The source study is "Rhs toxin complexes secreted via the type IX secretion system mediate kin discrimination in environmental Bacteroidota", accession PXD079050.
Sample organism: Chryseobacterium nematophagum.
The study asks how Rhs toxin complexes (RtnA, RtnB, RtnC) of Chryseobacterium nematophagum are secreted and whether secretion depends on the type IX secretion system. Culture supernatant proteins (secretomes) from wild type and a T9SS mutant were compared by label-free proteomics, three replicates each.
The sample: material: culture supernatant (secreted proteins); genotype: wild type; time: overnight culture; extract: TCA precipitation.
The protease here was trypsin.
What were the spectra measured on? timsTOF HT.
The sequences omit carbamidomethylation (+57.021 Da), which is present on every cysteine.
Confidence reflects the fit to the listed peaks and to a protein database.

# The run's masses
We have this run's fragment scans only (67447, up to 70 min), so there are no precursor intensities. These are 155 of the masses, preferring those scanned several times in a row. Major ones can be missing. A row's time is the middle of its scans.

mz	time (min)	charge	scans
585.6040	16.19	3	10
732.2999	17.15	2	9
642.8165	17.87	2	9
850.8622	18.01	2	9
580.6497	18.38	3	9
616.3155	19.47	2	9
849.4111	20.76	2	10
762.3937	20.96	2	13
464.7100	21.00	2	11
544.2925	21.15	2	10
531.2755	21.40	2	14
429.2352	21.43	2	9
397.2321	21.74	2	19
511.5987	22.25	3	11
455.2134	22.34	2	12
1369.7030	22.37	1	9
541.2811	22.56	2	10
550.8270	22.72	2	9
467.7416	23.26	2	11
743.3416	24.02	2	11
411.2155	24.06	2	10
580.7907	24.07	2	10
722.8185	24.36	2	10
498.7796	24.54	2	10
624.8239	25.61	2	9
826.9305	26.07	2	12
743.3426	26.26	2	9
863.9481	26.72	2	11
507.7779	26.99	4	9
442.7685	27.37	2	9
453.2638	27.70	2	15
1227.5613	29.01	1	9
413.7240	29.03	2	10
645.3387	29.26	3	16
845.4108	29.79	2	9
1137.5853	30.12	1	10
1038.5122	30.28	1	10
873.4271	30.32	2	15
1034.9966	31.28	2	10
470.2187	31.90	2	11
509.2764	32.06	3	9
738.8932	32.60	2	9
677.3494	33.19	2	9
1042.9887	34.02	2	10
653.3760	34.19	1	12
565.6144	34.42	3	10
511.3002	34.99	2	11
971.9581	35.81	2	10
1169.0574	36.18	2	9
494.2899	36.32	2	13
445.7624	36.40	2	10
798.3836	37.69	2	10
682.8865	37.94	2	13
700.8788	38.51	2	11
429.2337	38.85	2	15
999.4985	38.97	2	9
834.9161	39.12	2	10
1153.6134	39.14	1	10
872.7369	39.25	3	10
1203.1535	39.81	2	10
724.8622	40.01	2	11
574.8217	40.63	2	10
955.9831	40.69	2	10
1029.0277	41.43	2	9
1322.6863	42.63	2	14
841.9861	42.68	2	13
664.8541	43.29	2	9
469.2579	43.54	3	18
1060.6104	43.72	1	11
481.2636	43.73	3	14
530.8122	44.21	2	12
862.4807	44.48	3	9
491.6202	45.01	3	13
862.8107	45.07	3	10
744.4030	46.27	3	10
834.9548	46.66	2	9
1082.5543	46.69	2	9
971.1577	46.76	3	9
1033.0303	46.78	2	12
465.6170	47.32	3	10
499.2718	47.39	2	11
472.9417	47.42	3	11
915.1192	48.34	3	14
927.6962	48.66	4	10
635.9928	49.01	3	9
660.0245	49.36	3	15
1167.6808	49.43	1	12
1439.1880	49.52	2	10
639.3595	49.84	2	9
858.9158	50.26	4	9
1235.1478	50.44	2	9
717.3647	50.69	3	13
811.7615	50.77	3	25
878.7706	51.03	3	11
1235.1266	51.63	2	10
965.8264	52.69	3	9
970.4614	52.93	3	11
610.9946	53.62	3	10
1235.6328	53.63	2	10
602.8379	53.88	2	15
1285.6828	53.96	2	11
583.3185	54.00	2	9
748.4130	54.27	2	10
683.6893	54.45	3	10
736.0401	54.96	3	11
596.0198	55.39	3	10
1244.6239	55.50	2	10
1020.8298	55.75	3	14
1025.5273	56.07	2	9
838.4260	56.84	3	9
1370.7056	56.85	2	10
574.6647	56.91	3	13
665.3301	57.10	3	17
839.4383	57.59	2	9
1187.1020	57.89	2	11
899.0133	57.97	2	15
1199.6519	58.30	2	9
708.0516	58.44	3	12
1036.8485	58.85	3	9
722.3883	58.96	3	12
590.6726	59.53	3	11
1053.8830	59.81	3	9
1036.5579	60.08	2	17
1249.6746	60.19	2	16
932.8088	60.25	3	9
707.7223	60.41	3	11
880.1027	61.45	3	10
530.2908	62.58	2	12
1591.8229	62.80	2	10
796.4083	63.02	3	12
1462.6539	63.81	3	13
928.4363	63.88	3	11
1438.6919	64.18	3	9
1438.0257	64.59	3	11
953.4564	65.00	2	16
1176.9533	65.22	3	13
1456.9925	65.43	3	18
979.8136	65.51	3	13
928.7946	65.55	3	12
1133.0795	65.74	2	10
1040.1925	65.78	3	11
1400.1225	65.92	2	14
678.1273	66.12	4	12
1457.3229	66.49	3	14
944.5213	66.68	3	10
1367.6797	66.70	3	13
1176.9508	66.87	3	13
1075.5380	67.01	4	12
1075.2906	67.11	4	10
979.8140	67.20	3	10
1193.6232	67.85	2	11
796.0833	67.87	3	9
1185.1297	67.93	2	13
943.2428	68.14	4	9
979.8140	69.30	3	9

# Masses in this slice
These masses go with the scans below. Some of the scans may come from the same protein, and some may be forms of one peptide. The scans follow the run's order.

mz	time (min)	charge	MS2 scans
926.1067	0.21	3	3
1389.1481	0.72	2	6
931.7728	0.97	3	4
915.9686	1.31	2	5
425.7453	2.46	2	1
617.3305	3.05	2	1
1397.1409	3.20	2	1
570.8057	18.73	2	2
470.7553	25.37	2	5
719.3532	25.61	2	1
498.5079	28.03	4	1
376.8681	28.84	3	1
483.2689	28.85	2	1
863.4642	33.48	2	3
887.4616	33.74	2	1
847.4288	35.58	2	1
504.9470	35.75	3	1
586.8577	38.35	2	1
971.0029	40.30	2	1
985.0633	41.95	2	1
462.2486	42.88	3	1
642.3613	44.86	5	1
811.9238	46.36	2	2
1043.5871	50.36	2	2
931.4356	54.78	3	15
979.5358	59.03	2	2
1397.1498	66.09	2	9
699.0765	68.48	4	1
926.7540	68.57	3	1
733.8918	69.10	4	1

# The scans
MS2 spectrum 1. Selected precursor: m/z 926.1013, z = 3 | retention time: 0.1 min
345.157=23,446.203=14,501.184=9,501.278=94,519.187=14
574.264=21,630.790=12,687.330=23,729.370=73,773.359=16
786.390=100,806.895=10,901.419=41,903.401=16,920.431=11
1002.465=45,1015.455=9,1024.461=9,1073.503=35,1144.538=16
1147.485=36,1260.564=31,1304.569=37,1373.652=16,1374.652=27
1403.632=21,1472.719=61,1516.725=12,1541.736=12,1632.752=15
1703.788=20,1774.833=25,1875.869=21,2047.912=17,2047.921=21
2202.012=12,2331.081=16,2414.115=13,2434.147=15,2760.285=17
Annotated peaks:
501.278 y4
729.370 y6
786.390 y7
901.419 y8
1002.465 y9
1073.503 y10
1144.538 y11
1304.569 y12
1403.632 y13
1516.725 y14
2331.081 y23
345.157 b3
446.203 b4
574.264 b6
773.359 b8
1147.485 b12
1260.564 b13
1373.652 b14
1472.719 b15
1632.752 b16
1703.788 b17
1774.833 b18
1875.869 b19
2047.921 b21
806.895 y15-NH3++
2414.115 y24-H2O
920.431 precursor-NH3+++
1374.652 b14 isotope
Likeliest peptide: NMVTGAAQMDGAILVCAATDGPMPQTR (prob. 99%)

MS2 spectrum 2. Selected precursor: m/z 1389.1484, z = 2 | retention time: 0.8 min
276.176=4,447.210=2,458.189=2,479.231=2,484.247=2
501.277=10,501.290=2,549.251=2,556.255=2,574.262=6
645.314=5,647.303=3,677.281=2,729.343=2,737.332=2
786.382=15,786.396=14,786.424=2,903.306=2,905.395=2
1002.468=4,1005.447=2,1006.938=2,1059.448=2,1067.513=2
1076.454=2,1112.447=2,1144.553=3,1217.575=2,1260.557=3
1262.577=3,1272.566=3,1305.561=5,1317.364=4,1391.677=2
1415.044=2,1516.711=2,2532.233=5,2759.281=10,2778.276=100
Annotated peaks:
501.277 y4
786.396 y7
1002.468 y9
1144.553 y11
1516.711 y14
574.262 b6
645.314 b7
1076.454 b11
1260.557 b13
484.247 y4-NH3
556.255 b6-H2O
Likeliest peptide: NMVTGAAQMDGAILVCAATDGPMPQTR selected as M+1 (prob. 85%); or something unlisted (prob. 15%)

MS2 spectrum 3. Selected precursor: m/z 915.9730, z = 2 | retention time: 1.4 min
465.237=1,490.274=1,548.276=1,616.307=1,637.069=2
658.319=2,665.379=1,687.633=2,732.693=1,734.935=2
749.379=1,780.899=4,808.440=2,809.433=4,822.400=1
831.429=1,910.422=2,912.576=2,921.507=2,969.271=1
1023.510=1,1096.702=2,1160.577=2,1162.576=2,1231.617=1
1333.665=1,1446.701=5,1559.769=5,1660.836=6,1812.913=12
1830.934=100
Annotated peaks:
910.422 y7
1023.510 y8
1160.577 y9
1231.617 y10
616.307 y10++
1446.701 y12
1559.769 y13
1660.836 y14
808.440 b8
921.507 b9
658.319 y11-NH3++
822.400 y14-NH3++
1830.934 precursor
Likeliest peptide: GITINTAHIEYETVNR (prob. 90%)

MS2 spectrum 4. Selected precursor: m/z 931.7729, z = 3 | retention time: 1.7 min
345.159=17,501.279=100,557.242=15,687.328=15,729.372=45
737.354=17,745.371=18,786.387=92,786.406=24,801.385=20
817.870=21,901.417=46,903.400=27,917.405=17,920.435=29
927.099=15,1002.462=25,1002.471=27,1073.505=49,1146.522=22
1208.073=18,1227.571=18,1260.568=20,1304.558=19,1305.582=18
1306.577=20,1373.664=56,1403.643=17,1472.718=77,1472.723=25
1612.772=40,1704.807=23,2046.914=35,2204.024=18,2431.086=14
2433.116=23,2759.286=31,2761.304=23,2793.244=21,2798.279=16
Relative to scan 1, this peptide measures about 17.01 Da heavier. Shared peaks include scan 1's b3, y4, y6, y7, y8, y9, y10 and y13.
Annotated peaks:
501.279 y4
729.372 y6
786.387 y7
901.417 y8
1002.471 y9
1073.505 y10
1403.643 y13
345.159 b3
1612.772 y15-NH3
2431.086 y24-H2O
557.242 b6-NH3
Likeliest peptide: NMVTGAAQ[Deamidated]M[Oxidation]DGAILVCAATDGPMPQTR (prob. 60%); or NM[Oxidation]VTGAAQMDGAILVCAATDGPMPQTR selected as M+1 (prob. 30%)

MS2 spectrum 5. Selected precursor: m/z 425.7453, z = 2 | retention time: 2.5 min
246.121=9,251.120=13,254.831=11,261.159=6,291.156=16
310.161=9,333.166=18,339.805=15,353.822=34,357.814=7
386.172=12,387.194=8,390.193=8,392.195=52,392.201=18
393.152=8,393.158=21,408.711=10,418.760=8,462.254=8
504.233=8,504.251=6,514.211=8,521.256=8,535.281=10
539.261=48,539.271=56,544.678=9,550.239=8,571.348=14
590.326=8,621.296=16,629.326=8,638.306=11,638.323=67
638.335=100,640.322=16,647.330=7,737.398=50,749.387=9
Annotated peaks:
261.159 y2
392.195 y3
539.261 y4
638.335 y5
737.398 y6
590.326 b5
621.296 y5-NH3
393.158 FMN internal
Likeliest peptide: IVVFMNK (prob. 99%)

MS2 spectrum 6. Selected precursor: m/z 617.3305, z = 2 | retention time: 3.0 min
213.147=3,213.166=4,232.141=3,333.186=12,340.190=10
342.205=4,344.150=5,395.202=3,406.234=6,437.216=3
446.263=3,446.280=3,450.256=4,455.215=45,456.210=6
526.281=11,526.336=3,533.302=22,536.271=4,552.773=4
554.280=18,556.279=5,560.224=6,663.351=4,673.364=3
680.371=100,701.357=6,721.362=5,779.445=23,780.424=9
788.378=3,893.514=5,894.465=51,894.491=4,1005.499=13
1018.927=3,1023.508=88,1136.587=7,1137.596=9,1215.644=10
Annotated peaks:
232.141 y2
333.186 y3
446.280 y4
533.302 y5
680.371 y6
779.445 y7
894.465 y8
1023.508 y9
1136.587 y10
340.190 b3
455.215 b4
554.280 b5
701.357 b6
788.378 b7
663.351 y6-NH3
1005.499 y9-H2O
536.271 b5-H2O
1137.596 y10 isotope
Likeliest peptide: PIEDVFSITGR (prob. 99%)

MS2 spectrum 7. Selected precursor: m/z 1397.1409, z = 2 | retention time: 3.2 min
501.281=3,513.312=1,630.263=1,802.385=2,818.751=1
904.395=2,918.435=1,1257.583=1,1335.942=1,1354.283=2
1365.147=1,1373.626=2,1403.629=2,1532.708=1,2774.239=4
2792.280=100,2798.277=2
Annotated peaks:
501.281 y4
802.385 y7
1532.708 y14
904.395 b9
2792.280 precursor
Likeliest peptide: NMVTGAAQMDGAILVCAATDGPM[Oxidation]PQTR selected as M+1 (prob. 50%); or something unlisted (prob. 50%)

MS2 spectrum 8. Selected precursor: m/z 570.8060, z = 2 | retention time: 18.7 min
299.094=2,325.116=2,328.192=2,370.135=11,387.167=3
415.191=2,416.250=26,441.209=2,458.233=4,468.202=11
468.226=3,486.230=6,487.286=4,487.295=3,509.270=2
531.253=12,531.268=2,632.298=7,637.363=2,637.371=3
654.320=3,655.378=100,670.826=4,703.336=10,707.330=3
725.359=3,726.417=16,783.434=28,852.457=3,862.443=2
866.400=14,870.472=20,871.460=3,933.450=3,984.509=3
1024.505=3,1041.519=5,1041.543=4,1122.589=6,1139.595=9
Annotated peaks:
416.250 y4
487.286 y5
655.378 y7
328.192 y7++
726.417 y8
783.434 y9
870.472 y10
984.509 y11
415.191 b5
486.230 b6
654.320 b8
725.359 b9
637.363 y7-H2O
852.457 y10-H2O
1024.505 y12-NH3
458.233 a6
509.270 PAAPAT internal
Likeliest peptide: VGNSGAPAAPATK (prob. 99%)

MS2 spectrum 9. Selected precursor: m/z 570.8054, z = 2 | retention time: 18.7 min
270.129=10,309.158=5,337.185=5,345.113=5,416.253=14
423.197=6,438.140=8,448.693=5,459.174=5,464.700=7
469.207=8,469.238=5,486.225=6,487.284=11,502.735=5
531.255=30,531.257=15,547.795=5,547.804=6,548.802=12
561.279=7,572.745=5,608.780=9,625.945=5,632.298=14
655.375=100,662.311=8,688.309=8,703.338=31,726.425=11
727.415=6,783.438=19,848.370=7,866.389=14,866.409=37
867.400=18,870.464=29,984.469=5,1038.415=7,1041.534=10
Same precursor as scan 8 and at about the same time. Recurring here: that scan's b6, y4, y5, y7, y8, y9 and y10.
Annotated peaks:
416.253 y4
487.284 y5
655.375 y7
726.425 y8
783.438 y9
870.464 y10
1041.534 y12
486.225 b6
469.207 b6-NH3
337.185 PAAP internal
Likeliest peptide: VGNSGAPAAPATK (prob. 99%)

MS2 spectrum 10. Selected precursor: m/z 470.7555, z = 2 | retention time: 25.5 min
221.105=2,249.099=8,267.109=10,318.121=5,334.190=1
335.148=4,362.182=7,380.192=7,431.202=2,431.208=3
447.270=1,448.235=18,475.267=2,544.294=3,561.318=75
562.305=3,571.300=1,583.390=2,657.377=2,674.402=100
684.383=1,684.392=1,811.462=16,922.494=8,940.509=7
Annotated peaks:
335.148 y2
448.235 y3
561.318 y4
674.402 y5
811.462 y6
267.109 b2
380.192 b3
318.121 y2-NH3
431.208 y3-NH3
544.294 y4-NH3
657.377 y5-NH3
249.099 b2-H2O
362.182 b3-H2O
475.267 b4-H2O
940.509 precursor
Likeliest peptide: EHILLCR (prob. 99%)

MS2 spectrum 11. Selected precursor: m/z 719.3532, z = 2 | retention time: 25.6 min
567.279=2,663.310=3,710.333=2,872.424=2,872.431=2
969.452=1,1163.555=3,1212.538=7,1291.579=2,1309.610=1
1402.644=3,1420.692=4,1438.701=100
Annotated peaks: -
Likeliest peptide: not identified

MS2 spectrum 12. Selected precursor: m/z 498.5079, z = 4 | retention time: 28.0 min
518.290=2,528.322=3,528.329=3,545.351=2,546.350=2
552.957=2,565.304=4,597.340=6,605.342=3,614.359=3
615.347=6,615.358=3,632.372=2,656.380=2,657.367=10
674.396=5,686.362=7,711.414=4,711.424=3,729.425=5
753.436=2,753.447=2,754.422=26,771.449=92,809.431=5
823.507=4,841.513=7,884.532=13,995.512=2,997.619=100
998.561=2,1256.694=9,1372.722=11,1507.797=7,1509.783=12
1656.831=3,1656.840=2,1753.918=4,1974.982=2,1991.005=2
Annotated peaks:
809.431 y6
1256.694 y9
686.362 y10++
1991.005 precursor
Likeliest peptide: HTPFHN[Deamidated]KYRPQFYVR (prob. 40%); or something unlisted (prob. 60%)

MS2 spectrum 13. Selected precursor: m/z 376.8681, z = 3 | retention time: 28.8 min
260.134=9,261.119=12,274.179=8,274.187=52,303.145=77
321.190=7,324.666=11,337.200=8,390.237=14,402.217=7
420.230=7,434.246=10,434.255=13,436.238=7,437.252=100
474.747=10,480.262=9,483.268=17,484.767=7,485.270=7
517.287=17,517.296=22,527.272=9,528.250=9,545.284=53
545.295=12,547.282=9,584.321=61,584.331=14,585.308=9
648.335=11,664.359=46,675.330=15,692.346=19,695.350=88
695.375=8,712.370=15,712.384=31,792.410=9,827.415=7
Annotated peaks:
274.187 y2
437.252 y3
584.321 y4
712.384 y5
483.268 y7++
545.284 b4
692.346 b5
420.230 y3-NH3
695.350 y5-NH3
792.410 y6-NH3
474.747 y7-NH3++
303.145 b2-NH3
527.272 b4-H2O
528.250 b4-NH3
675.330 b5-NH3
517.287 a4
664.359 a5
Likeliest peptide: YRPQFYVR (prob. 99%)

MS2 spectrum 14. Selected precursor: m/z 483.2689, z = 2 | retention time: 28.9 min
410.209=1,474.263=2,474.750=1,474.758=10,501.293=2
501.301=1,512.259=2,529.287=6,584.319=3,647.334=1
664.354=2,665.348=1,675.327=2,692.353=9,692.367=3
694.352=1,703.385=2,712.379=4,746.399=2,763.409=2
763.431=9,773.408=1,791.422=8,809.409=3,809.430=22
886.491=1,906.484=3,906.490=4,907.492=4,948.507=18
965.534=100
Against scan 13, the neutral mass is about 163.06 Da lighter. Shared peaks include that scan's y4 and y5. Shifted by that mass: scan 13's b5 to 529.287 (b4 here).
Annotated peaks:
584.319 y4
712.379 y5
809.430 y6
529.287 b4
692.353 b5
791.422 b6
512.259 b4-NH3
675.327 b5-NH3
773.408 b6-H2O
501.293 a4
664.354 a5
763.431 a6
474.263 precursor-H2O++
474.758 precursor-NH3++
965.534 precursor
410.209 FYV internal
Likeliest peptide: RPQFYVR (prob. 99%)

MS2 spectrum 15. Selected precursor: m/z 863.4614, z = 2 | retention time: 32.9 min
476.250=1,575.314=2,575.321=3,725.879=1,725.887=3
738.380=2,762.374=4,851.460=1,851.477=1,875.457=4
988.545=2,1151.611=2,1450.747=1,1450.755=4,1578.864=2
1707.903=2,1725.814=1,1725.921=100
Annotated peaks:
762.374 y7
875.457 y8
988.545 y9
1151.611 y10
1450.755 y13
725.879 y13++
1578.864 y14
476.250 b4
575.321 b5
738.380 b6
851.460 b7
1725.921 precursor
Likeliest peptide: FKAEVYILSKEEGGR (prob. 99%)

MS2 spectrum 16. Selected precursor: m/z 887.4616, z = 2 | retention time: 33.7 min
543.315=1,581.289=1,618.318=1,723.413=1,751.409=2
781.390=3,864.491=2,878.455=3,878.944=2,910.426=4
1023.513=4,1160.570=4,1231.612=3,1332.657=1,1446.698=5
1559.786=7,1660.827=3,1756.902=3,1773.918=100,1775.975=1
Relative to scan 3, this peptide measures about 57.02 Da lighter. Recurring here: that scan's y7, y8, y9, y10, y12, y13 and y14. Shifted by that mass: scan 3's b8 to 751.409 (b7 here), b9 to 864.491 (b8 here).
Annotated peaks:
618.318 y5
781.390 y6
910.426 y7
1023.513 y8
1160.570 y9
1231.612 y10
1332.657 y11
1446.698 y12
1559.786 y13
1660.827 y14
543.315 b5
751.409 b7
864.491 b8
723.413 a7
878.455 precursor-H2O++
878.944 precursor-NH3++
1773.918 precursor
Likeliest peptide: ITINTAHIEYETVNR (prob. 99%)

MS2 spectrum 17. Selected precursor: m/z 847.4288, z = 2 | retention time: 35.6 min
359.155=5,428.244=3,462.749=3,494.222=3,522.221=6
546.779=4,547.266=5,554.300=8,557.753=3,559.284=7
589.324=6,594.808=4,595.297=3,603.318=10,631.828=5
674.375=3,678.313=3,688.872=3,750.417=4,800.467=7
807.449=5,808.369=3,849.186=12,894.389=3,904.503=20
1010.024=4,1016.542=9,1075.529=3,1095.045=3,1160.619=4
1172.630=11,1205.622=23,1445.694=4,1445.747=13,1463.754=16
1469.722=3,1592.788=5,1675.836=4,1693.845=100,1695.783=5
Annotated peaks:
559.284 y4
800.467 y6
1016.542 y8
1172.630 y10
1463.754 y12
1592.788 y13
359.155 b3
522.221 b4
678.313 b6
894.389 b8
1445.747 y12-H2O
494.222 a4
1693.845 precursor
Likeliest peptide: TEQYGVTDLKPWEK (prob. 99%)

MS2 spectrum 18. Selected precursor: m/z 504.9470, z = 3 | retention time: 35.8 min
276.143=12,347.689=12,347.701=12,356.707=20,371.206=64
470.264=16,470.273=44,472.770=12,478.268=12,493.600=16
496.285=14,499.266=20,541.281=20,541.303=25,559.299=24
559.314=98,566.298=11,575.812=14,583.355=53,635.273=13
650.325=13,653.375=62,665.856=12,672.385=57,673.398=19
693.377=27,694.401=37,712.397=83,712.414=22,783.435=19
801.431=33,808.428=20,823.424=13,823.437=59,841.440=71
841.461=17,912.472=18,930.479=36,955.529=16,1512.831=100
Annotated peaks:
371.206 y3
470.273 y4
583.355 y5
712.397 y6
356.707 y6++
841.440 y7
559.314 b5
672.385 b6
801.431 b7
930.479 b8
694.401 y6-H2O
347.701 y6-H2O++
823.437 y7-H2O
541.303 b5-H2O
783.435 b7-H2O
912.472 b8-H2O
499.266 precursor-NH3+++
1512.831 precursor
Likeliest peptide: KSLTELEELVHSK (prob. 99%)

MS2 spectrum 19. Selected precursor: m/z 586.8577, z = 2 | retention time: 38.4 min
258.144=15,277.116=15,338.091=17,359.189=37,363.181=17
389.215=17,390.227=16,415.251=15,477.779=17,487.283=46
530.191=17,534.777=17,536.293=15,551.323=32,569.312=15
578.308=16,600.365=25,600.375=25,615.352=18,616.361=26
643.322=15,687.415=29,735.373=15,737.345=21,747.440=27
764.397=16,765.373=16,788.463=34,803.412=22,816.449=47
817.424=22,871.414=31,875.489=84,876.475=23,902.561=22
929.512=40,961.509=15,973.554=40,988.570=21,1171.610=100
Annotated peaks:
359.189 y3
487.283 y4
600.375 y5
747.440 y6
875.489 y7
988.570 y8
389.215 LQF internal
Likeliest peptide: AILQFIKPDK (prob. 99%)

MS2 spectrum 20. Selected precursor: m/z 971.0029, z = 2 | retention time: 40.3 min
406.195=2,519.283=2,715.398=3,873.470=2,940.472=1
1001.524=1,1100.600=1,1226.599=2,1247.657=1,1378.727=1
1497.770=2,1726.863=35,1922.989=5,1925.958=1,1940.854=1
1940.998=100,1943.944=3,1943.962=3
Annotated peaks: -
Likeliest peptide: unidentified

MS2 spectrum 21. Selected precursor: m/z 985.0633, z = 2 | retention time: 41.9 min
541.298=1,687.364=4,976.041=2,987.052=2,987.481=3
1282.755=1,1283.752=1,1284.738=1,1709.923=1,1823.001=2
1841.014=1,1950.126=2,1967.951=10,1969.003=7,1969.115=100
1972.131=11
Annotated peaks:
1282.755 y12
1841.014 y17
687.364 b6
1709.923 b16
1823.001 b17
541.298 b5-H2O
1969.115 precursor
1283.752 y12 isotope
Likeliest peptide: KTEVTQPSIFIHSVAALK (prob. 60%); or something unlisted (prob. 40%)

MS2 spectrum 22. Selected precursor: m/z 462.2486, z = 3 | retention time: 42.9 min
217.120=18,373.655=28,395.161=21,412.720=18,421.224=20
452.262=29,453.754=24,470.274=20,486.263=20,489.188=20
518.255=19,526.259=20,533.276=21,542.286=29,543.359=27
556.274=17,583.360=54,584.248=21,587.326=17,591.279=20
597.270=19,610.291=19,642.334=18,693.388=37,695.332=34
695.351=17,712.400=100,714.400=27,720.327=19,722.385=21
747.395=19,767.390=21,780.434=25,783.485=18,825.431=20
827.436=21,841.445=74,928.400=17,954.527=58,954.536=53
Relative to scan 18, this peptide measures about 128.10 Da lighter. Recurring here: that scan's y4, y5, y6 and y7.
Annotated peaks:
470.274 y4
583.360 y5
712.400 y6
841.445 y7
421.224 y7++
954.527 y8
542.286 y9++
217.120 y2-NH3
452.262 y4-H2O
533.276 y9-H2O++
Likeliest peptide: SLTELEELVHSK (prob. 99%)

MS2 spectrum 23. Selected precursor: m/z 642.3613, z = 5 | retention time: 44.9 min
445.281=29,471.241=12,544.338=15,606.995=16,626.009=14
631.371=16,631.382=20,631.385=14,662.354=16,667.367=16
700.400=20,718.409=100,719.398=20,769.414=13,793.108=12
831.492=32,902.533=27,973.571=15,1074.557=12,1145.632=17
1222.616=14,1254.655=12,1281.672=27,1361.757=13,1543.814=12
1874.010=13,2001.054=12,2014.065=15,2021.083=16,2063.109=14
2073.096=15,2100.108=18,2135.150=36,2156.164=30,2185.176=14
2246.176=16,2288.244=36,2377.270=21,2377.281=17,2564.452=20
Annotated peaks:
445.281 y4
544.338 y5
631.382 y6
718.409 y7
831.492 y8
902.533 y9
973.571 y10
2063.109 y20
1145.632 b11
606.995 b17+++
2021.083 b19
769.414 b22+++
2377.270 b23
793.108 b23+++
700.400 y7-H2O
2288.244 b22-H2O
Likeliest peptide: NKPHLNIGTIGHVDHGKTTLTAAISSVLANK (prob. 90%)

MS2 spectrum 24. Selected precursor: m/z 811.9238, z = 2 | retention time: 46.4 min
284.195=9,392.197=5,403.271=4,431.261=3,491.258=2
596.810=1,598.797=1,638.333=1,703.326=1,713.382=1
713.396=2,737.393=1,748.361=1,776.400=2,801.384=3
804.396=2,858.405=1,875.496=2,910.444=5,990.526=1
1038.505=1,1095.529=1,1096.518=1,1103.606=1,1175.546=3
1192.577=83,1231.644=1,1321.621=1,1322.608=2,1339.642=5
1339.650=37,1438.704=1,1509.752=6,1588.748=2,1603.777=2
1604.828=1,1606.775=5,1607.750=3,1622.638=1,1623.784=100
Annotated peaks:
392.197 y4
491.258 y5
638.333 y6
910.444 y9
1038.505 y10
1095.529 y11
1192.577 y12
1339.650 y13
1438.704 y14
776.400 y15++
284.195 b3
431.261 b4
713.396 b7
1231.644 b12
1175.546 y12-NH3
1321.621 y13-H2O
1322.608 y13-NH3
403.271 a4
Likeliest peptide: ALVFPGQGSQFVGMGK (prob. 99%)
Further peaks fit a co-eluting peptide: NGSFDIDDRISLGSK/2 at m/z 812.40, with y8 875.496, y9 990.526, y10 1103.606, y14 1509.752

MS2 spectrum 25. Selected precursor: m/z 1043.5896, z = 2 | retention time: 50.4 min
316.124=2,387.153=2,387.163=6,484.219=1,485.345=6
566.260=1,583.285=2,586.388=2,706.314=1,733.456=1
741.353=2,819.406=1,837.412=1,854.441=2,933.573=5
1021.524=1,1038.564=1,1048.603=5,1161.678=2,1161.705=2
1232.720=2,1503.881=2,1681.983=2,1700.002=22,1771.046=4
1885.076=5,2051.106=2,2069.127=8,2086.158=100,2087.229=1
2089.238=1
Annotated peaks:
485.345 y4
586.388 y5
733.456 y6
933.573 y8
1048.603 y9
1161.678 y10
1232.720 y11
1503.881 y14
1700.002 y16
1771.046 y17
1885.076 y18
316.124 b3
387.163 b4
484.219 b5
583.285 b6
741.353 b8
854.441 b9
1038.564 b11
1681.983 y16-H2O
566.260 b6-NH3
837.412 b9-NH3
1021.524 b11-NH3
2086.158 precursor
Likeliest peptide: SNNAPVGTIAIDSIFTPIKK (prob. 99%)

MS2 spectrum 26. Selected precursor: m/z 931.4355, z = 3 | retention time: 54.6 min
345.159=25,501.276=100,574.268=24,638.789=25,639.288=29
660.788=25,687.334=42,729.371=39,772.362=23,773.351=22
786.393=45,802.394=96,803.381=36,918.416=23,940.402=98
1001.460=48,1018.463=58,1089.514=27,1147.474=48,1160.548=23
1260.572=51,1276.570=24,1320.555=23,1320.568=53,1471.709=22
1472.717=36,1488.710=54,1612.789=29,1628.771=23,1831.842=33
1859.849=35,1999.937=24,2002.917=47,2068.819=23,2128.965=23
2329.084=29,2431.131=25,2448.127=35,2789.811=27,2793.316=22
Relative to scan 1, this peptide measures about 16.00 Da heavier. The peaks in common include that scan's b3, b6, b8, b12, b13, b15 and y4. Shifted by that mass: scan 1's y7 to 802.394, y9 to 1018.463, y10 to 1089.514, y11 to 1160.548, y12 to 1320.568.
Annotated peaks:
501.276 y4
802.394 y7
1018.463 y9
1089.514 y10
1160.548 y11
1320.568 y12
660.788 y12++
2448.127 y24
345.159 b3
574.268 b6
773.351 b8
1147.474 b12
1260.572 b13
1472.717 b15
1628.771 y15-NH3
2002.917 y19-NH3
1001.460 y19-H2O++
2329.084 y23-H2O
2431.131 y24-NH3
Likeliest peptide: NMVTGAAQMDGAILVCAATDGPM[Oxidation]PQTR (prob. 90%)

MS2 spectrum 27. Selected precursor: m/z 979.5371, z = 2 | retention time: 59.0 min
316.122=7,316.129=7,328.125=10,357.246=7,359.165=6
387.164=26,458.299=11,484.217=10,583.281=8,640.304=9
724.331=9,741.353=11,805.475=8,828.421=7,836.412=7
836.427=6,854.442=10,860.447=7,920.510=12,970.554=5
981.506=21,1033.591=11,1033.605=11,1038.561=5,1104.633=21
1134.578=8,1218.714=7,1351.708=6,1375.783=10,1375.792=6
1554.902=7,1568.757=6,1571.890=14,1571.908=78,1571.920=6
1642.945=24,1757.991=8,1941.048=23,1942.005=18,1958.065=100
Against scan 25, the neutral mass is about 128.10 Da lighter. Recurring here: that scan's b3, b4, b5, b6, b8, b9 and b11. Shifted by that mass: scan 25's y4 to 357.246 (y3 here), y8 to 805.475 (y7 here), y9 to 920.510 (y8 here), y10 to 1033.591 (y9 here), y11 to 1104.633 (y10 here).
Annotated peaks:
357.246 y3
458.299 y4
805.475 y7
920.510 y8
1033.591 y9
1104.633 y10
1375.783 y13
1571.908 y15
1642.945 y16
316.122 b3
387.164 b4
484.217 b5
583.281 b6
640.304 b7
741.353 b8
854.442 b9
1038.561 b11
1554.902 y15-NH3
724.331 b8-NH3
836.427 b9-H2O
359.165 a4
1958.065 precursor
Likeliest peptide: SNNAPVGTIAIDSIFTPIK (prob. 99%)

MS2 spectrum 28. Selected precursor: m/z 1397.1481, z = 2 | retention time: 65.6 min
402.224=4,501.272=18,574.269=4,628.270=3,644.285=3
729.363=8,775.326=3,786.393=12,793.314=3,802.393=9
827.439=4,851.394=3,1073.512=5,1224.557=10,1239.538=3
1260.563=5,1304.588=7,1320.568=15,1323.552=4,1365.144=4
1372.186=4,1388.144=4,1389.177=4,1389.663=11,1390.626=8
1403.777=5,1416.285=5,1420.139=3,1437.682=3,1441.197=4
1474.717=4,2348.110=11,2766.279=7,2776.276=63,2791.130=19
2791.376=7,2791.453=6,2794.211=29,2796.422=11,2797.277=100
Annotated peaks:
501.272 y4
729.363 y6
786.393 y7
1073.512 y10
1304.588 y12
1224.557 y24++
574.269 b6
1389.663 b14
628.270 b7-NH3
1388.144 precursor-NH3++
Likeliest peptide: NMVTGAAQM[Oxidation]DGAILVCAATDGPMPQTR selected as M+1 (prob. 85%); or something unlisted (prob. 15%)

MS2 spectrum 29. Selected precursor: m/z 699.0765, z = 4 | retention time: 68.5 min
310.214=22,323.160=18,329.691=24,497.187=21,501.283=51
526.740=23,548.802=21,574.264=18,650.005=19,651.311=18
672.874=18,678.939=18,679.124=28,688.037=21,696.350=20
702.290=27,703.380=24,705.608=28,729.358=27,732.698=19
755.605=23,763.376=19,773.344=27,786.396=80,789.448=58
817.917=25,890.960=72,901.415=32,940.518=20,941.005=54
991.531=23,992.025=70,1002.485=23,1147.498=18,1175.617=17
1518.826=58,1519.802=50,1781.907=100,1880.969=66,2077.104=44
Annotated peaks:
501.283 y4
729.358 y6
786.396 y7
901.415 y8
1002.485 y9
574.264 b6
Likeliest peptide: NMVTGAAQM[Oxidation]DGAILVCAATDGPMPQTR selected as M+1 (prob. 50%); or NMVTGAAQ[Deamidated]M[Oxidation]DGAILVCAATDGPMPQTR (prob. 5%); or something unlisted (prob. 45%)
Deamidation and a 13C precursor both add about 1 Da.

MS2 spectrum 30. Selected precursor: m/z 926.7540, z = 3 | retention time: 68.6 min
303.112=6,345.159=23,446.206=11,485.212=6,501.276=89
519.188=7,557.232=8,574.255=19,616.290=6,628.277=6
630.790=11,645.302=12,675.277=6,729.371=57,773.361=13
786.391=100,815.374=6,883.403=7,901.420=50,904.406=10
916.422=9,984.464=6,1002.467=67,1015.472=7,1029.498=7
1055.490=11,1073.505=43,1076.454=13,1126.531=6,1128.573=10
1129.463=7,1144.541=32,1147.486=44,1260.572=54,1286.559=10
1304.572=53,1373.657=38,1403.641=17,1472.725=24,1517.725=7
Annotated peaks:
501.276 y4
729.371 y6
786.391 y7
901.420 y8
1002.467 y9
1073.505 y10
1144.541 y11
1304.572 y12
1403.641 y13
345.159 b3
446.206 b4
645.302 b7
883.403 y8-H2O
984.464 y9-H2O
1055.490 y10-H2O
1126.531 y11-H2O
1286.559 y12-H2O
628.277 b7-NH3
303.112 CAA internal
Likeliest peptide: NMVTGAAQ[Deamidated]MDGAILVCAATDGPMPQTR selected as M+1 (prob. 60%); or something unlisted (prob. 40%)

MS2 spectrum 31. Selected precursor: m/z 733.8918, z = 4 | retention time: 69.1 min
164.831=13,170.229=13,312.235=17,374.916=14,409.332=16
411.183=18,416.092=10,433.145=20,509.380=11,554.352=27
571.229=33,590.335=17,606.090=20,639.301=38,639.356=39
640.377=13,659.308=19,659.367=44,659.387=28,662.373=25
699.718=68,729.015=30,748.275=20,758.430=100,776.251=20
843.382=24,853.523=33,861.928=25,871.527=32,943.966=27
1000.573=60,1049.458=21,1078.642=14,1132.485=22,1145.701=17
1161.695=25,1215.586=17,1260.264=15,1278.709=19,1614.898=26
Annotated peaks:
659.367 y5
758.430 y6
871.527 y7
1000.573 y8
590.335 b5
853.523 y7-H2O
Likeliest peptide: IVVFMNKVDMVDDAELLELVELELR (prob. 60%); or something unlisted (prob. 40%)

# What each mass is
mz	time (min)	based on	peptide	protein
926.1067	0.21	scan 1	NMVTGAAQMDGAILVCAATDGPMPQTR	tuf
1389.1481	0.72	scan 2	NMVTGAAQMDGAILVCAATDGPMPQTR selected as M+1	tuf
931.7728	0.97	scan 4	NMVTGAAQ[Deamidated]M[Oxidation]DGAILVCAATDGPMPQTR (modification uncertain)	tuf
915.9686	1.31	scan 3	GITINTAHIEYETVNR	tuf
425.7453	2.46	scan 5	IVVFMNK	tuf
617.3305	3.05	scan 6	PIEDVFSITGR	tuf
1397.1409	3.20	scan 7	NMVTGAAQMDGAILVCAATDGPM[Oxidation]PQTR selected as M+1 (uncertain)	tuf, if the peptide is right
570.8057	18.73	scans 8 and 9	VGNSGAPAAPATK	Biopolymer transporter ExbD (A0A3M7L7X5)
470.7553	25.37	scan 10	EHILLCR	tuf
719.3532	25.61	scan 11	unknown	-
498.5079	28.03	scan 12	HTPFHN[Deamidated]KYRPQFYVR (only a guess)	tuf, if the peptide is right
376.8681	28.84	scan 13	YRPQFYVR	tuf
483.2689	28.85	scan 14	RPQFYVR	tuf
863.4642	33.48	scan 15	FKAEVYILSKEEGGR	tuf
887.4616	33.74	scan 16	ITINTAHIEYETVNR	tuf
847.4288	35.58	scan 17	TEQYGVTDLKPWEK	Biopolymer transporter ExbD (A0A3M7L7X5)
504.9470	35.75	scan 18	KSLTELEELVHSK	rpoA
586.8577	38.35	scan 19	AILQFIKPDK	rpoA
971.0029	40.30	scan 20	unknown	-
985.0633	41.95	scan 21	KTEVTQPSIFIHSVAALK (uncertain)	fabD, if the peptide is right
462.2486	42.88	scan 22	SLTELEELVHSK	rpoA
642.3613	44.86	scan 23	NKPHLNIGTIGHVDHGKTTLTAAISSVLANK	tuf
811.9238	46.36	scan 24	ALVFPGQGSQFVGMGK	fabD
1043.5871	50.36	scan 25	SNNAPVGTIAIDSIFTPIKK	rpoA
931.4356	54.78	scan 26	NMVTGAAQMDGAILVCAATDGPM[Oxidation]PQTR	tuf
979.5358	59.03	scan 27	SNNAPVGTIAIDSIFTPIK	rpoA
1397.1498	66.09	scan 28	NMVTGAAQM[Oxidation]DGAILVCAATDGPMPQTR selected as M+1	tuf
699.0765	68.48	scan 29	NMVTGAAQM[Oxidation]DGAILVCAATDGPMPQTR selected as M+1 (uncertain)	tuf, if the peptide is right
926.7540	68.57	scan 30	NMVTGAAQ[Deamidated]MDGAILVCAATDGPMPQTR selected as M+1 (uncertain)	tuf, if the peptide is right
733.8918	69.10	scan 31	IVVFMNKVDMVDDAELLELVELELR (uncertain)	tuf, if the peptide is right

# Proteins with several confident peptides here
- Scans 1, 2, 3, 4, 5, 6, 10, 13, 14, 15, 16, 23, 26 and 28: 10 peptides of Elongation factor Tu (tuf, A0A3M7L765). These scans cover residues 9-39, 60-75, 91-124, 131-137, 214-224, 306-320 and 328-335 of its 395 residues. Scans 7, 12, 29, 30 and 31 may belong here too.
- Scans 8, 9 and 17: 2 peptides of Biopolymer transporter ExbD (D1631_17605, A0A3M7L7X5). These scans cover residues 158-171 and 178-190 of its 190 residues.
- Scans 18, 19, 22, 25 and 27: 5 peptides of DNA-directed RNA polymerase subunit alpha (rpoA, A0A3M7LGB1). These scans cover residues 2-11, 160-179 and 302-314 of its 331 residues.